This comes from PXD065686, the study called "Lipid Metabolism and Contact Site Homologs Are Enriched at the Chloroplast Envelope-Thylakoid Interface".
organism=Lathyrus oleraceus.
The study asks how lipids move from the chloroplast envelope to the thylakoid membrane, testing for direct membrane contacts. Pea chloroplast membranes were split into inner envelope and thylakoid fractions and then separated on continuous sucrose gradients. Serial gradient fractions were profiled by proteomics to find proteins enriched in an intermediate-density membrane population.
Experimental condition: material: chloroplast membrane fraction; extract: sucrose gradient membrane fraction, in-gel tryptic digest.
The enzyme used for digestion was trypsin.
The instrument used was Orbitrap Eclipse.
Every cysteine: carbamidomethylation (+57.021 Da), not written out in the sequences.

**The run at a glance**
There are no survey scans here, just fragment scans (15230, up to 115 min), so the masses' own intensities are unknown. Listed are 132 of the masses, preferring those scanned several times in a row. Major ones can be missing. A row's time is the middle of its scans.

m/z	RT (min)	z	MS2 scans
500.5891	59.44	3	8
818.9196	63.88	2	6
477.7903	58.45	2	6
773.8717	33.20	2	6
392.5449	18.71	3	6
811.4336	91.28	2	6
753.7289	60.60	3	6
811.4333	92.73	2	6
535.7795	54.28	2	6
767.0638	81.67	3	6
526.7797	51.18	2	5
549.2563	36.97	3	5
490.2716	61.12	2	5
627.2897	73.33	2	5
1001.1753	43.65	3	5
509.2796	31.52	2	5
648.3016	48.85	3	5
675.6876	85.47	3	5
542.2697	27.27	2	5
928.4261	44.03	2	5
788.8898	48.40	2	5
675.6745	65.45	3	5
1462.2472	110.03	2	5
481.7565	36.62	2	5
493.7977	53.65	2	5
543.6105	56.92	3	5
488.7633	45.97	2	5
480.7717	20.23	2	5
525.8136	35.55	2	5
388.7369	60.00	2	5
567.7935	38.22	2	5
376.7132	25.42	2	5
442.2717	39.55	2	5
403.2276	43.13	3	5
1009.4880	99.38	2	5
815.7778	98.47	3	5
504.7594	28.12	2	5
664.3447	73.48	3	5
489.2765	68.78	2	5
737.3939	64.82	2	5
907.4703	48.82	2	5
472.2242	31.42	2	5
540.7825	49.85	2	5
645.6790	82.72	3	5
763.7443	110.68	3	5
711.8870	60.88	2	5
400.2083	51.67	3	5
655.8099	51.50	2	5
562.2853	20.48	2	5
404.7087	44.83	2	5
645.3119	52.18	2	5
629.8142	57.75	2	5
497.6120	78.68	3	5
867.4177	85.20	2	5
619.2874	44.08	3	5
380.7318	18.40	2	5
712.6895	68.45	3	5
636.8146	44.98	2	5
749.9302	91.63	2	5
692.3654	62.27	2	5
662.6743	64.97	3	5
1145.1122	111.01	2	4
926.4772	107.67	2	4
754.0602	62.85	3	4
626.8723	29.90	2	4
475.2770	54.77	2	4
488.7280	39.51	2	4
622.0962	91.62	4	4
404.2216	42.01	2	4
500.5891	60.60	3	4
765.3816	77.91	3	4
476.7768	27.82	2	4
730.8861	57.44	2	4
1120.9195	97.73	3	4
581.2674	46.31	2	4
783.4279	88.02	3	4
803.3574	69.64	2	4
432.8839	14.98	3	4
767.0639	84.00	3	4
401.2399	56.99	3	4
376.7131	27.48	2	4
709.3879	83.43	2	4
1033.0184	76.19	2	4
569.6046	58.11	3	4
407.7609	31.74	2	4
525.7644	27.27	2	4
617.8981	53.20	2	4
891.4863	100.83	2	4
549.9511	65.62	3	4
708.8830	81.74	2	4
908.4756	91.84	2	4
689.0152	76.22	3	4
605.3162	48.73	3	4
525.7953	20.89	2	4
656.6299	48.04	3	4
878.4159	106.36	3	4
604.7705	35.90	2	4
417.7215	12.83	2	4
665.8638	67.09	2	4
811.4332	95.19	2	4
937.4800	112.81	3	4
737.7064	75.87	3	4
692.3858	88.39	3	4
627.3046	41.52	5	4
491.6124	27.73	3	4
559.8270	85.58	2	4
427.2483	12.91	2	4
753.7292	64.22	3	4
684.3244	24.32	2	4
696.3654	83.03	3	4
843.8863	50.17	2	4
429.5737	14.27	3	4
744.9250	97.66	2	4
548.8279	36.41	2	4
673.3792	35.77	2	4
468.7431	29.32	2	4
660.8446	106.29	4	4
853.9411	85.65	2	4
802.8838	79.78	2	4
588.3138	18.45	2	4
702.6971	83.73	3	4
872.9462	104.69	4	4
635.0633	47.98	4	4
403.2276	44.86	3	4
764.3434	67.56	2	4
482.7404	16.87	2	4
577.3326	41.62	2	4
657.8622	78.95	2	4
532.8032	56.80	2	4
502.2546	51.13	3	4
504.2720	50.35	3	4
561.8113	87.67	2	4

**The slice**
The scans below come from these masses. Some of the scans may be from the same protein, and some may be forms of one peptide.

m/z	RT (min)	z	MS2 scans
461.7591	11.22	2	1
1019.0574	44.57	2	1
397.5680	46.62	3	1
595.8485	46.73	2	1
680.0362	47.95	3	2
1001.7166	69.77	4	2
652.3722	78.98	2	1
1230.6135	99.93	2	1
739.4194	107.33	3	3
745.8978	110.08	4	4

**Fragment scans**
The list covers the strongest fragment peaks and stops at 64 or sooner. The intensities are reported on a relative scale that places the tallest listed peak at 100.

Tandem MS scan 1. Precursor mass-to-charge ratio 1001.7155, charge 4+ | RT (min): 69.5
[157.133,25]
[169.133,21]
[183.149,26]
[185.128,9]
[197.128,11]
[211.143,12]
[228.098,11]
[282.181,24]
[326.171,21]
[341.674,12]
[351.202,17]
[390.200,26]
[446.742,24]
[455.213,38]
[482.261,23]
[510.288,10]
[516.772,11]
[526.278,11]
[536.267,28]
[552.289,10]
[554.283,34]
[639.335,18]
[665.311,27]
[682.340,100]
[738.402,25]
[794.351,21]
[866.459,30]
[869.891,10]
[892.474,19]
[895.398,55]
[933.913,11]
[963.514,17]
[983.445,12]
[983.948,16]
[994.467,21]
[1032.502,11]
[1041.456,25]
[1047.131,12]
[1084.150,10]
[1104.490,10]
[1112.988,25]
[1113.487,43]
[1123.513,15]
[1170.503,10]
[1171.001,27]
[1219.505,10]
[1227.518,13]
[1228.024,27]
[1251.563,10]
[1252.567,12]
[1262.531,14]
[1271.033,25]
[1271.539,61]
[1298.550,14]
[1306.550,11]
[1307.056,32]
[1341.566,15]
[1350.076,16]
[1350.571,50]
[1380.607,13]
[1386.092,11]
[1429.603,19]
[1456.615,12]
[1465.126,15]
ID: ALPVEEVQPLASASASNDGSDVEN(deam)NKEQEVTEESNTSK
Estimated confidence: uncertain
Next best: ALPVEEVQPLASASASNDGSDVENN(deam)KEQEVTEESNTSK, uncertain
Labelled peaks, taking the likeliest candidate: 682.34 internal PVEEVQ, 1271.54 y23++ 13C, 895.40 y8, 1113.49 y20++ 13C, 455.21 internal PVEE, 554.28 internal PVEEV, 1307.06 y24++ 13C, 866.46 b8, 536.27 y5, 1228.02 y22++ 13C, 1171.00 y21++ 13C, 665.31 y6, 1112.99 y20++, 1271.03 y23++, 738.40 b7, 157.13 a2, 282.18 b3, 994.47 y9, 326.17 internal PVE, 794.35 y7, 639.34 b6, 963.51 b9, 983.95 y37++++, 1350.08 y25++, 1341.57 y25-NH3++, 1123.51 y10, 1262.53 y23-NH3++, 1380.61 y12, 1227.52 y22++, 983.45 y17++, 1252.57 y11 13C, 933.91 y16++, 1306.55 y24++, 1251.56 y11, 510.29 b5, 1170.50 y21++, 185.13 b2

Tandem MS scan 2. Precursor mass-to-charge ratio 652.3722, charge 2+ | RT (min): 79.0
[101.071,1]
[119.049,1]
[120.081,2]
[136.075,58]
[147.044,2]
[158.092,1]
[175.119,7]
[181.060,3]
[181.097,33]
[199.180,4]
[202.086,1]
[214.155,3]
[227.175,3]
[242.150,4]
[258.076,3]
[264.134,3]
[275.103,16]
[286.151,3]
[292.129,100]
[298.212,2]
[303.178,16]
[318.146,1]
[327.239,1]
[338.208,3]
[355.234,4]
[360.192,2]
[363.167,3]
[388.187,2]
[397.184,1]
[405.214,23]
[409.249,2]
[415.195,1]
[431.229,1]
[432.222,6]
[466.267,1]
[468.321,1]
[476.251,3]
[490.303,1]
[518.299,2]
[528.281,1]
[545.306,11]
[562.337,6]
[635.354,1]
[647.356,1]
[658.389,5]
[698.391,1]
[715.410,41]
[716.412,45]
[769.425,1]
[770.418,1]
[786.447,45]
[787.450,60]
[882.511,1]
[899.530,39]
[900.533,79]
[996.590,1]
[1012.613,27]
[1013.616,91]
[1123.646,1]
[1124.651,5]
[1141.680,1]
ID: YQILAGIIEQR
Estimated confidence: secure
Labelled peaks: 292.13 b2, 136.08 imm(Y), 786.45 y7, 715.41 y6, 899.53 y8, 1012.61 y9, 405.21 b3, 275.10 b2-NH3, 303.18 y2, 545.31 y4, 175.12 y1, 432.22 y3, 658.39 y5, 242.15 internal QI, 355.23 internal QIL, 199.18 internal IL-CO, 214.16 internal QI-CO, 227.18 internal IL, 286.15 y2-NH3, 264.13 a2, 518.30 b4, 388.19 b3-NH3, 298.21 internal ILA, 769.43 y7-NH3, 415.20 y3-NH3, 882.51 y8-NH3, 490.30 a4, 528.28 y4-NH3, 101.07 imm(Q), 158.09 y1-NH3, 1123.65 y10-NH3

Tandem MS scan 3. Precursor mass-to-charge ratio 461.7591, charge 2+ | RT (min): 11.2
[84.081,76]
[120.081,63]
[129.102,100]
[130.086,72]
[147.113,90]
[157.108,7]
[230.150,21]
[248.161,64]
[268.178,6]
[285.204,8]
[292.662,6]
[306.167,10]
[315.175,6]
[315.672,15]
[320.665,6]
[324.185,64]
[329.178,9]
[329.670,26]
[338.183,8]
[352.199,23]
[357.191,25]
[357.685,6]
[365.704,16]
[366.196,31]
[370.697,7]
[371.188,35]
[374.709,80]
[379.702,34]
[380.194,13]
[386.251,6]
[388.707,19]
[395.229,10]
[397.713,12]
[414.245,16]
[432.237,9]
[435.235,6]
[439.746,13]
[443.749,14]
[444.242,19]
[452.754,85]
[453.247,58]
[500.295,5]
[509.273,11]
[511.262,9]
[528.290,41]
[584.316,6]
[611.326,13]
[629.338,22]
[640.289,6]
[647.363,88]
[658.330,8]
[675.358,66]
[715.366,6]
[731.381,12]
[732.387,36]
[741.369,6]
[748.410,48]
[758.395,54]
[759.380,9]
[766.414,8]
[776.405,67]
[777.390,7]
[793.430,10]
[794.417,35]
ID: RKENFTK
Estimated confidence: secure
Labelled peaks: 129.10 y1-H2O, 147.11 y1, 647.36 a5, 452.75 parent-H2O++, 84.08 imm(K-NH3), 130.09 y1-NH3, 776.41 b6, 675.36 b5, 248.16 y2, 120.08 imm(F), 453.25 parent-NH3++, 758.40 b6-H2O, 748.41 a6, 528.29 b4, 379.70 b6-H2O++, 329.67 b5-NH3++, 230.15 y2-H2O, 388.71 b6++, 414.25 b3, 380.19 b6-NH3++, 509.27 y4, 395.23 y3, 329.18 b5-H2O++, 511.26 b4-NH3, 759.38 b6-NH3, 766.41 y6, 338.18 b5++, 658.33 b5-NH3, 285.20 b2, 386.25 a3, 268.18 b2-NH3, 500.30 a4

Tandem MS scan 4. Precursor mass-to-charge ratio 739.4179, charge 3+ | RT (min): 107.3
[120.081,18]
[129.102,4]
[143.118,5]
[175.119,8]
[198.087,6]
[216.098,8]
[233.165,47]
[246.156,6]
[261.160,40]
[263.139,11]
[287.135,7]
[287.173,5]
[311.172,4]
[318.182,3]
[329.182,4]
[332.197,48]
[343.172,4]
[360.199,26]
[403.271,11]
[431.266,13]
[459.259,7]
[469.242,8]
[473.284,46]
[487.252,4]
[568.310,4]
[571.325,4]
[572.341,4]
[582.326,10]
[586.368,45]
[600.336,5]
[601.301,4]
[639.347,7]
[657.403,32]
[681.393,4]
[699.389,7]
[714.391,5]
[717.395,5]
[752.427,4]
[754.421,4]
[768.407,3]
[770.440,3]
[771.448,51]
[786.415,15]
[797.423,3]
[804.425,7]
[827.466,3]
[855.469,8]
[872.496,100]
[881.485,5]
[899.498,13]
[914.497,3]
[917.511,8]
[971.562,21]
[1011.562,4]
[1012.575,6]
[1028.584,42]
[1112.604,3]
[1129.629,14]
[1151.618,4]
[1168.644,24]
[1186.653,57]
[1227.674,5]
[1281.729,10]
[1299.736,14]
ID: LFAVGTGASLIGTGVTNALINAR
Estimated confidence: secure
Labelled peaks: 872.50 y8, 1186.65 y12, 771.45 y7, 332.20 b3, 233.17 a2, 473.28 y4, 586.37 y5, 1028.58 y10, 261.16 b2, 657.40 y6, 360.20 y3, 1168.64 y12-H2O, 971.56 y9, 120.08 imm(F), 786.42 b9-H2O, 1299.74 y13, 1129.63 y11, 899.50 b10-H2O, 431.27 b4, 403.27 a4, 1281.73 y13-H2O, 917.51 b10, 855.47 y8-NH3, 175.12 y1, 216.10 internal TN, 699.39 b8-H2O, 287.14 internal TNA, 804.43 b9, 246.16 y2, 1012.58 b11-H2O, 198.09 internal TN-H2O, 1227.67 b14-H2O, 717.40 b8, 1011.56 y10-NH3, 754.42 y7-NH3, 329.18 internal AVGT, 343.17 y3-NH3, 571.33 b6-H2O, 1112.60 y11-NH3, 318.18 internal FAV

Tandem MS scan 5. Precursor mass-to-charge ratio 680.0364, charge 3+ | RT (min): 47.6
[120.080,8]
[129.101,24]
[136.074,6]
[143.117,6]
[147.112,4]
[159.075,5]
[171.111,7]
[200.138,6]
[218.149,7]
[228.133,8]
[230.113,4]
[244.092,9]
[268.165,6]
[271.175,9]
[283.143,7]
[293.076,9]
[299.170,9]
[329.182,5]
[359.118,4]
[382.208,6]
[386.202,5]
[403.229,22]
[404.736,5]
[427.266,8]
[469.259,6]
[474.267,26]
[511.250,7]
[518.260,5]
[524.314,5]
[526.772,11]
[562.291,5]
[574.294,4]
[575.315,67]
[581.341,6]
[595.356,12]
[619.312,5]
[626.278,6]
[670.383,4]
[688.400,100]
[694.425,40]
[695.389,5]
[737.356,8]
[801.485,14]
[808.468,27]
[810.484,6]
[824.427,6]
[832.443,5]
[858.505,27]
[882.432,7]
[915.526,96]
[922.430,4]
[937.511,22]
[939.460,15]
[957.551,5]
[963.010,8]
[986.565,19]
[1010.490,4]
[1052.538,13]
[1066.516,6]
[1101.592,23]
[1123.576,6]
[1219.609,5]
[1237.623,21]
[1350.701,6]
ID: LGGAKPAVNEN(deam)AGGIITAGQAK
Estimated confidence: secure
Labelled peaks: 688.40 y7, 915.53 y10, 575.32 y6, 694.43 b8, 858.51 y9, 808.47 b9, 474.27 y5, 129.10 y1-H2O, 1101.59 y12, 403.23 y4, 937.51 b10, 1237.62 b14, 986.57 y11, 801.49 y8, 1052.54 b11, 595.36 b7, 526.77 b11++, 271.18 a4, 244.09 internal NE, 299.17 b4, 427.27 b5, 228.13 b3, 963.01 y21++, 171.11 b2, 218.15 y2, 511.25 internal PAVNE, 469.26 b10++, 200.14 a3, 268.17 internal PAV, 1123.58 b12, 626.28 internal PAVNEN(deam), 382.21 internal PAVN, 143.12 a2, 1350.70 b15, 1219.61 b14-H2O, 619.31 b14++, 562.29 b12++, 518.26 b11-NH3++, 404.74 b9++, 386.20 y4-NH3, 329.18 y3-NH3, 524.31 b6, 359.12 internal NEN(deam), 670.38 y7-H2O, 147.11 y1, 230.11 internal TAG

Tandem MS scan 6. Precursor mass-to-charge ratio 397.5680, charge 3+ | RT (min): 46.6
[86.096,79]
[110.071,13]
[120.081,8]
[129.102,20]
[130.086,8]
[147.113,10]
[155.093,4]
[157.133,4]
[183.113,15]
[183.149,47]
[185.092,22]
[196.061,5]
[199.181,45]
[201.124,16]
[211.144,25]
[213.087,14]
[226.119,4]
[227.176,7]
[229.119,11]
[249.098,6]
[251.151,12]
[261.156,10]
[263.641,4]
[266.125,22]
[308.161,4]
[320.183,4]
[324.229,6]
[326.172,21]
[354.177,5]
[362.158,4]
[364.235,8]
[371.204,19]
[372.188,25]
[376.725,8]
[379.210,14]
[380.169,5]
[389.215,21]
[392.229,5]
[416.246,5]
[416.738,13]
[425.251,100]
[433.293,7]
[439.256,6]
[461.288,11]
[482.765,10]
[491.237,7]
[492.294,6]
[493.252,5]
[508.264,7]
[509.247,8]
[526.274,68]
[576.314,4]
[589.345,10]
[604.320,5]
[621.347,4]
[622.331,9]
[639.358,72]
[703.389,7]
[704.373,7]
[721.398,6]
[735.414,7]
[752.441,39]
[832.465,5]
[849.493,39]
ID: ILDPLLHQNK
Estimated confidence: secure
Labelled peaks: 425.25 y7++, 86.10 imm(L/I), 639.36 y5, 526.27 y4, 183.15 internal PL-CO, 199.18 a2, 752.44 y6, 849.49 y7, 372.19 y3-NH3, 211.14 internal PL, 266.13 internal HQ, 185.09 internal DP-CO, 389.22 y3, 326.17 internal LDP, 129.10 y1-H2O, 371.20 y3-H2O, 201.12 internal LD-CO, 213.09 internal DP, 379.21 internal LHQ, 110.07 imm(H), 416.74 y7-NH3++, 251.15 internal LH, 229.12 internal LD, 461.29 internal PLLH, 261.16 y2, 589.35 internal PLLHQ, 482.77 y8++, 147.11 y1, 622.33 y5-NH3, 364.24 internal LLH, 509.25 y4-NH3, 376.73 y6++, 130.09 y1-NH3, 735.41 y6-NH3, 227.18 b2, 703.39 internal PLLHQN, 508.26 y4-H2O, 324.23 internal PLL, 439.26 b4, 492.29 internal LLHQ, 493.25 internal LHQN, 380.17 internal HQN, 832.47 y7-NH3, 320.18 y5++, 263.64 y4++

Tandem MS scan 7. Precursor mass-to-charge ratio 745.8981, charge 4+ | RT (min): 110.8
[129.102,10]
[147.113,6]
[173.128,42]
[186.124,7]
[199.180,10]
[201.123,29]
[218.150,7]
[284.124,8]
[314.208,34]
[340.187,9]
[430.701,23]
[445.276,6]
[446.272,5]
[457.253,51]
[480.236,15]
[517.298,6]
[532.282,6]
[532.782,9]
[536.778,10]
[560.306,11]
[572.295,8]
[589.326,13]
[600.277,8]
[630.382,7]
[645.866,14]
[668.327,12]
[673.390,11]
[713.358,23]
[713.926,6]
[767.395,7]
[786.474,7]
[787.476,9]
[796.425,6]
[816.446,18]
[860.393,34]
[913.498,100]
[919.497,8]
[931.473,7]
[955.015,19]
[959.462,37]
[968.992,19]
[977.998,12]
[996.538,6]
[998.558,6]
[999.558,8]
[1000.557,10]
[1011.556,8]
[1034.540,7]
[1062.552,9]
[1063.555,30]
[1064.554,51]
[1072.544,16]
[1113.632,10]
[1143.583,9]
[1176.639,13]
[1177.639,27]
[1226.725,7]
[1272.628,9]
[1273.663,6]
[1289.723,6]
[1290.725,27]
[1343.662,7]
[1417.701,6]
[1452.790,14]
ID: NREEALM(ox)VLAEAGKPLESLPADLAEAVK
Estimated confidence: secure
Labelled peaks: 913.50 y9, 457.25 y9++, 173.13 internal SL-CO, 959.46 b8, 860.39 b7, 201.12 internal SL, 430.70 b7++, 713.36 b6, 968.99 b18-H2O++, 955.02 y19++, 816.45 y8, 1072.54 b9, 480.24 b8++, 1452.79 y14, 978.00 b18++, 129.10 y1-H2O, 536.78 b9++, 1272.63 b11, 340.19 internal PLE, 1143.58 b10, 600.28 b5, 284.12 internal PAD, 1011.56 y20++, 572.30 b10++, 919.50 y18++, 1343.66 b12, 630.38 y6, 186.12 internal GK, 1034.54 b19++, 931.47 a8, 147.11 y1, 517.30 y5

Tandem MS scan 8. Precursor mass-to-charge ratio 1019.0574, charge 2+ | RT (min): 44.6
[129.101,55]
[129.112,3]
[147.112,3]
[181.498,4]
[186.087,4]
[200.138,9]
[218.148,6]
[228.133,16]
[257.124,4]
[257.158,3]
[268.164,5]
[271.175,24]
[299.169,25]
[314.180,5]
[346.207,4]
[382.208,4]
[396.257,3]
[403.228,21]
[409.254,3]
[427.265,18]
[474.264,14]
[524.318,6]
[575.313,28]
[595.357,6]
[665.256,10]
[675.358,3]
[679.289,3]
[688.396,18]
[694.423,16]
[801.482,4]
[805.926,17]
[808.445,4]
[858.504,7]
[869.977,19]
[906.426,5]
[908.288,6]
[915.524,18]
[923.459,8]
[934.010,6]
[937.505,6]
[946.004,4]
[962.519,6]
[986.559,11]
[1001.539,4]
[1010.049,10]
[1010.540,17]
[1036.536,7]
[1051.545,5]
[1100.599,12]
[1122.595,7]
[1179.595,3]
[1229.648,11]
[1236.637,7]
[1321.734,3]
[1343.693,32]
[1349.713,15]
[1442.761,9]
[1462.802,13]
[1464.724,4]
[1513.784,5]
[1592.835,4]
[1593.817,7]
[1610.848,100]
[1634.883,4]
Against scan 5, this peptide measures about 0.99 Da lighter. The peaks in common include scan 5's y4, y5, y6, y7, y8, y9, y10 and y11. Shifted by that mass: that scan's b11 to 1051.55, b12 to 1122.60, b14 to 1236.64, b15 to 1349.71, y12 to 1100.60.
ID: LGGAKPAVNENAGGIITAGQAK
Estimated confidence: secure
Labelled peaks: 1610.85 y17, 129.10 y1-H2O, 1343.69 y14, 575.31 y6, 299.17 b4, 271.18 a4, 403.23 y4, 869.98 y18++, 688.40 y7, 427.27 b5, 915.52 y10, 1010.54 parent-NH3++, 805.93 y17++, 694.42 b8, 228.13 b3, 1349.71 b15, 474.26 y5, 1462.80 b16, 1100.60 y12, 986.56 y11, 1229.65 y13, 1010.05 parent-H2O++, 200.14 a3, 1442.76 y15, 1236.64 b14, 858.50 y9, 1122.60 b12, 1593.82 y17-NH3, 218.15 y2, 595.36 b7, 962.52 y21++, 524.32 b6, 937.51 b10, 934.01 y20++, 1513.78 y16, 314.18 internal GGAK, 268.16 internal PAV, 1051.55 b11, 1592.84 y17-H2O, 346.21 y3, 1634.88 b18, 946.00 b21++, 186.09 internal NA, 801.48 y8, 257.12 internal AGQ, 382.21 internal PAVN, 409.25 b5-H2O, 257.16 internal GAK, 147.11 y1, 675.36 b15++, 396.26 internal KPAV, 1179.60 b13

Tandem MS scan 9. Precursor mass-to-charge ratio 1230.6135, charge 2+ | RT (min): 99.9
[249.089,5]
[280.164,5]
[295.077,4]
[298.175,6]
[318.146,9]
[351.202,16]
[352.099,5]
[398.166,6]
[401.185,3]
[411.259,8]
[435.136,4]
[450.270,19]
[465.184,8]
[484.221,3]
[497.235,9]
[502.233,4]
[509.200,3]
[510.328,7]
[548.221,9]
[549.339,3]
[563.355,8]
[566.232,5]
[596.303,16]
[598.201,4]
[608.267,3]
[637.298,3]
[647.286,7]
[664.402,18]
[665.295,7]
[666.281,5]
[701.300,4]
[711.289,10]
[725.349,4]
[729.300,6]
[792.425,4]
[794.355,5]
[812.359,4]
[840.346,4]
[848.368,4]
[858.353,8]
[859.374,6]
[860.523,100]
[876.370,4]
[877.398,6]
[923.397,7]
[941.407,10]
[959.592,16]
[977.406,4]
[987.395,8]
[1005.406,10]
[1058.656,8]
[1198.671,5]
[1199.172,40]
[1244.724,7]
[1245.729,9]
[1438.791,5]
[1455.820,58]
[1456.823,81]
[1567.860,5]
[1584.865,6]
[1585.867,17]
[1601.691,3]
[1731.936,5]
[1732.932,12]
ID: LGM(ox)M(ox)TYFEPNGEVVPVTIVGFK
Estimated confidence: secure
Labelled peaks: 860.52 y8, 1456.82 y14 13C, 1455.82 y14, 450.27 y4, 664.40 y6, 596.30 internal PNGEVV, 959.59 y9, 351.20 y3, 711.29 b6-H2O, 941.41 b8-CH4SO, 1005.41 b8, 1245.73 y12 13C, 318.15 b3, 548.22 b5-H2O, 497.24 internal PNGEV, 411.26 internal PVTI, 858.35 b7-H2O, 465.18 b4, 563.36 y5, 987.40 b8-H2O, 1058.66 y10, 510.33 internal PVTIV, 665.30 b6-CH4SO, 1244.72 y12, 398.17 internal EPNG, 729.30 b6, 1584.87 y15, 298.18 internal PVT, 1731.94 y16, 280.16 internal PVT-H2O, 352.10 internal GM(ox)M(ox), 1438.79 y14-NH3, 566.23 b5, 249.09 internal M(ox)T, 295.08 internal M(ox)M(ox), 812.36 b7-CH4SO, 701.30 a6, 876.37 b7, 848.37 a7, 502.23 b5-CH4SO, 977.41 a8, 401.19 b4-CH4SO

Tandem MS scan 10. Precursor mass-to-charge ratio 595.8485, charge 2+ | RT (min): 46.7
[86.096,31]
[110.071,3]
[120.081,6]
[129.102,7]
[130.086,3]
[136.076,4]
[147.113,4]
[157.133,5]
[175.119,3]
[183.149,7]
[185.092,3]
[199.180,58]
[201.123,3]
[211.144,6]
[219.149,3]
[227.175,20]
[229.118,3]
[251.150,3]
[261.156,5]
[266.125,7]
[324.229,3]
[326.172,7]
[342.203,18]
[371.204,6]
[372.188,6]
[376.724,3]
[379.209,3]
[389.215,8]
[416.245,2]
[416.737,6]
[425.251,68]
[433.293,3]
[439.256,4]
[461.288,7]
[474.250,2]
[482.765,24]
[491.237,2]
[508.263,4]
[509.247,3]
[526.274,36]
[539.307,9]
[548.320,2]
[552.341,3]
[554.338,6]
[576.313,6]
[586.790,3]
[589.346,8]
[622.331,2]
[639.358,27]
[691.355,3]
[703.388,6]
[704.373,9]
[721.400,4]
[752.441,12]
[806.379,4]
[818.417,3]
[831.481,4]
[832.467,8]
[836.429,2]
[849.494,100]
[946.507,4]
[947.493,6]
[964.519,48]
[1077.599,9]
Same neutral mass as scan 6, in a different charge state and at about the same time. The peaks in common include scan 6's y3, y4, y5, y6, y6++, y7, y7++ and y8++.
ID: ILDPLLHQNK
Estimated confidence: secure
Labelled peaks: 849.49 y7, 425.25 y7++, 199.18 a2, 964.52 y8, 526.27 y4, 86.10 imm(L/I), 639.36 y5, 482.77 y8++, 227.18 b2, 342.20 b3, 752.44 y6, 1077.60 y9, 539.31 y9++, 389.22 y3, 589.35 internal PLLHQ, 832.47 y7-NH3, 183.15 internal PL-CO, 129.10 y1-H2O, 266.13 internal HQ, 326.17 internal LDP, 461.29 internal PLLH, 372.19 y3-NH3, 416.74 y7-NH3++, 371.20 y3-H2O, 947.49 y8-NH3, 211.14 internal PL, 703.39 internal PLLHQN, 261.16 y2, 439.26 b4, 147.11 y1, 946.51 y8-H2O, 508.26 y4-H2O, 229.12 internal LD, 324.23 internal PLL, 201.12 internal LD-CO, 379.21 internal LHQ, 509.25 y4-NH3, 130.09 y1-NH3, 110.07 imm(H), 376.72 y6++, 552.34 b5, 251.15 internal LH, 622.33 y5-NH3, 474.25 y8-NH3++

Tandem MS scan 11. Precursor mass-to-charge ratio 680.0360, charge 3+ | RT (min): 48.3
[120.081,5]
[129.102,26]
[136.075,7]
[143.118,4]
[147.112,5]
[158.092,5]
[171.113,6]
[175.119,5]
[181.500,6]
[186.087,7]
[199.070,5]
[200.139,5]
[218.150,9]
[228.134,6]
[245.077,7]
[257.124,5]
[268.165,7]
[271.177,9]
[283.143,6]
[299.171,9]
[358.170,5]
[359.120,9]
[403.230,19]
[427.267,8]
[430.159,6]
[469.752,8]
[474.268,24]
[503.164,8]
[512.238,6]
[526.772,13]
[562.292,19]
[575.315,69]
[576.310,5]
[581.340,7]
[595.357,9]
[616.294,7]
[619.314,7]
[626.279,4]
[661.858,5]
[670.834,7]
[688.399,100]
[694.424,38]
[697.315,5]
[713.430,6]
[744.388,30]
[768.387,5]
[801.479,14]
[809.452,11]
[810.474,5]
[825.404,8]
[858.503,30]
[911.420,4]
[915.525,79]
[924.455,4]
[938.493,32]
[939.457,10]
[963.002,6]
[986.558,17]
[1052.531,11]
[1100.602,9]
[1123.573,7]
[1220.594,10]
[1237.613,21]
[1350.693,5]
The same precursor as scan 5. A modification may sit on another residue here, which would move the fragments between the two sites. The peaks in common include that scan's y5, y6, y7, y8, y9, y10, y11 and y21++.
ID: LGGAKPAVN(deam)ENAGGIITAGQAK
Estimated confidence: secure
Labelled peaks: 688.40 y7, 915.53 y10, 575.32 y6, 694.42 b8, 938.49 b10, 858.50 y9, 129.10 y1-H2O, 474.27 y5, 1237.61 b14, 562.29 b12++, 403.23 y4, 986.56 y11, 801.48 y8, 526.77 b11++, 809.45 b9, 1052.53 b11, 1220.59 b14-NH3, 595.36 b7, 1100.60 y12, 271.18 a4, 299.17 b4, 218.15 y2, 359.12 internal N(deam)EN, 427.27 b5, 469.75 b10++, 245.08 internal N(deam)E, 186.09 internal NA, 268.17 internal PAV, 619.31 b14++, 1123.57 b12, 963.00 y21++, 512.24 internal PAVN(deam)E, 228.13 b3, 171.11 b2, 430.16 internal N(deam)ENA, 147.11 y1, 158.09 internal NA-CO, 200.14 a3, 358.17 internal TAGQ, 257.12 internal AGQ, 1350.69 b15, 626.28 internal PAVN(deam)EN, 143.12 a2

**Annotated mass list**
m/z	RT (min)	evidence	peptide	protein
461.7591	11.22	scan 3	RKENFTK	Protein RETICULATA-RELATED 4 (A0A9D5A168)
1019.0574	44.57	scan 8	LGGAKPAVNENAGGIITAGQAK	PPF-1
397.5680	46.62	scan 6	ILDPLLHQNK	Protein RETICULATA-RELATED 4 (A0A9D5A168)
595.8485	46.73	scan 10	ILDPLLHQNK	Protein RETICULATA-RELATED 4 (A0A9D5A168)
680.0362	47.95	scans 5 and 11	LGGAKPAVNEN(deam)AGGIITAGQAK	PPF-1
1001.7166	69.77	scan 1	ALPVEEVQPLASASASNDGSDVEN(deam)NKEQEVTEESNTSK (site uncertain)	PPF-1
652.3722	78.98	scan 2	YQILAGIIEQR	Protein RETICULATA-RELATED 4 (A0A9D5A168)
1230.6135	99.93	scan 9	LGM(ox)M(ox)TYFEPNGEVVPVTIVGFK	Large ribosomal subunit protein uL3c (A0A9D4WIS6)
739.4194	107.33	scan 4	LFAVGTGASLIGTGVTNALINAR	Protein RETICULATA-RELATED 4 (A0A9D5A168)
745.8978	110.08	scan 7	NREEALM(ox)VLAEAGKPLESLPADLAEAVK	Protein RETICULATA-RELATED 4 (A0A9D5A168)

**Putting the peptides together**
- Scans 1, 5, 8 and 11: 2 peptides of Inner membrane protein PPF-1, chloroplastic (PPF-1, Q9FY06). These scans cover residues 333-354 and 382-419 of its 442 residues.
- Scans 2, 3, 4, 6, 7 and 10: 5 peptides of Protein RETICULATA-RELATED 4 (KIW84_074924, A0A9D5A168). These scans cover residues 94-121, 184-190, 267-289 and 324-344 of its 380 residues.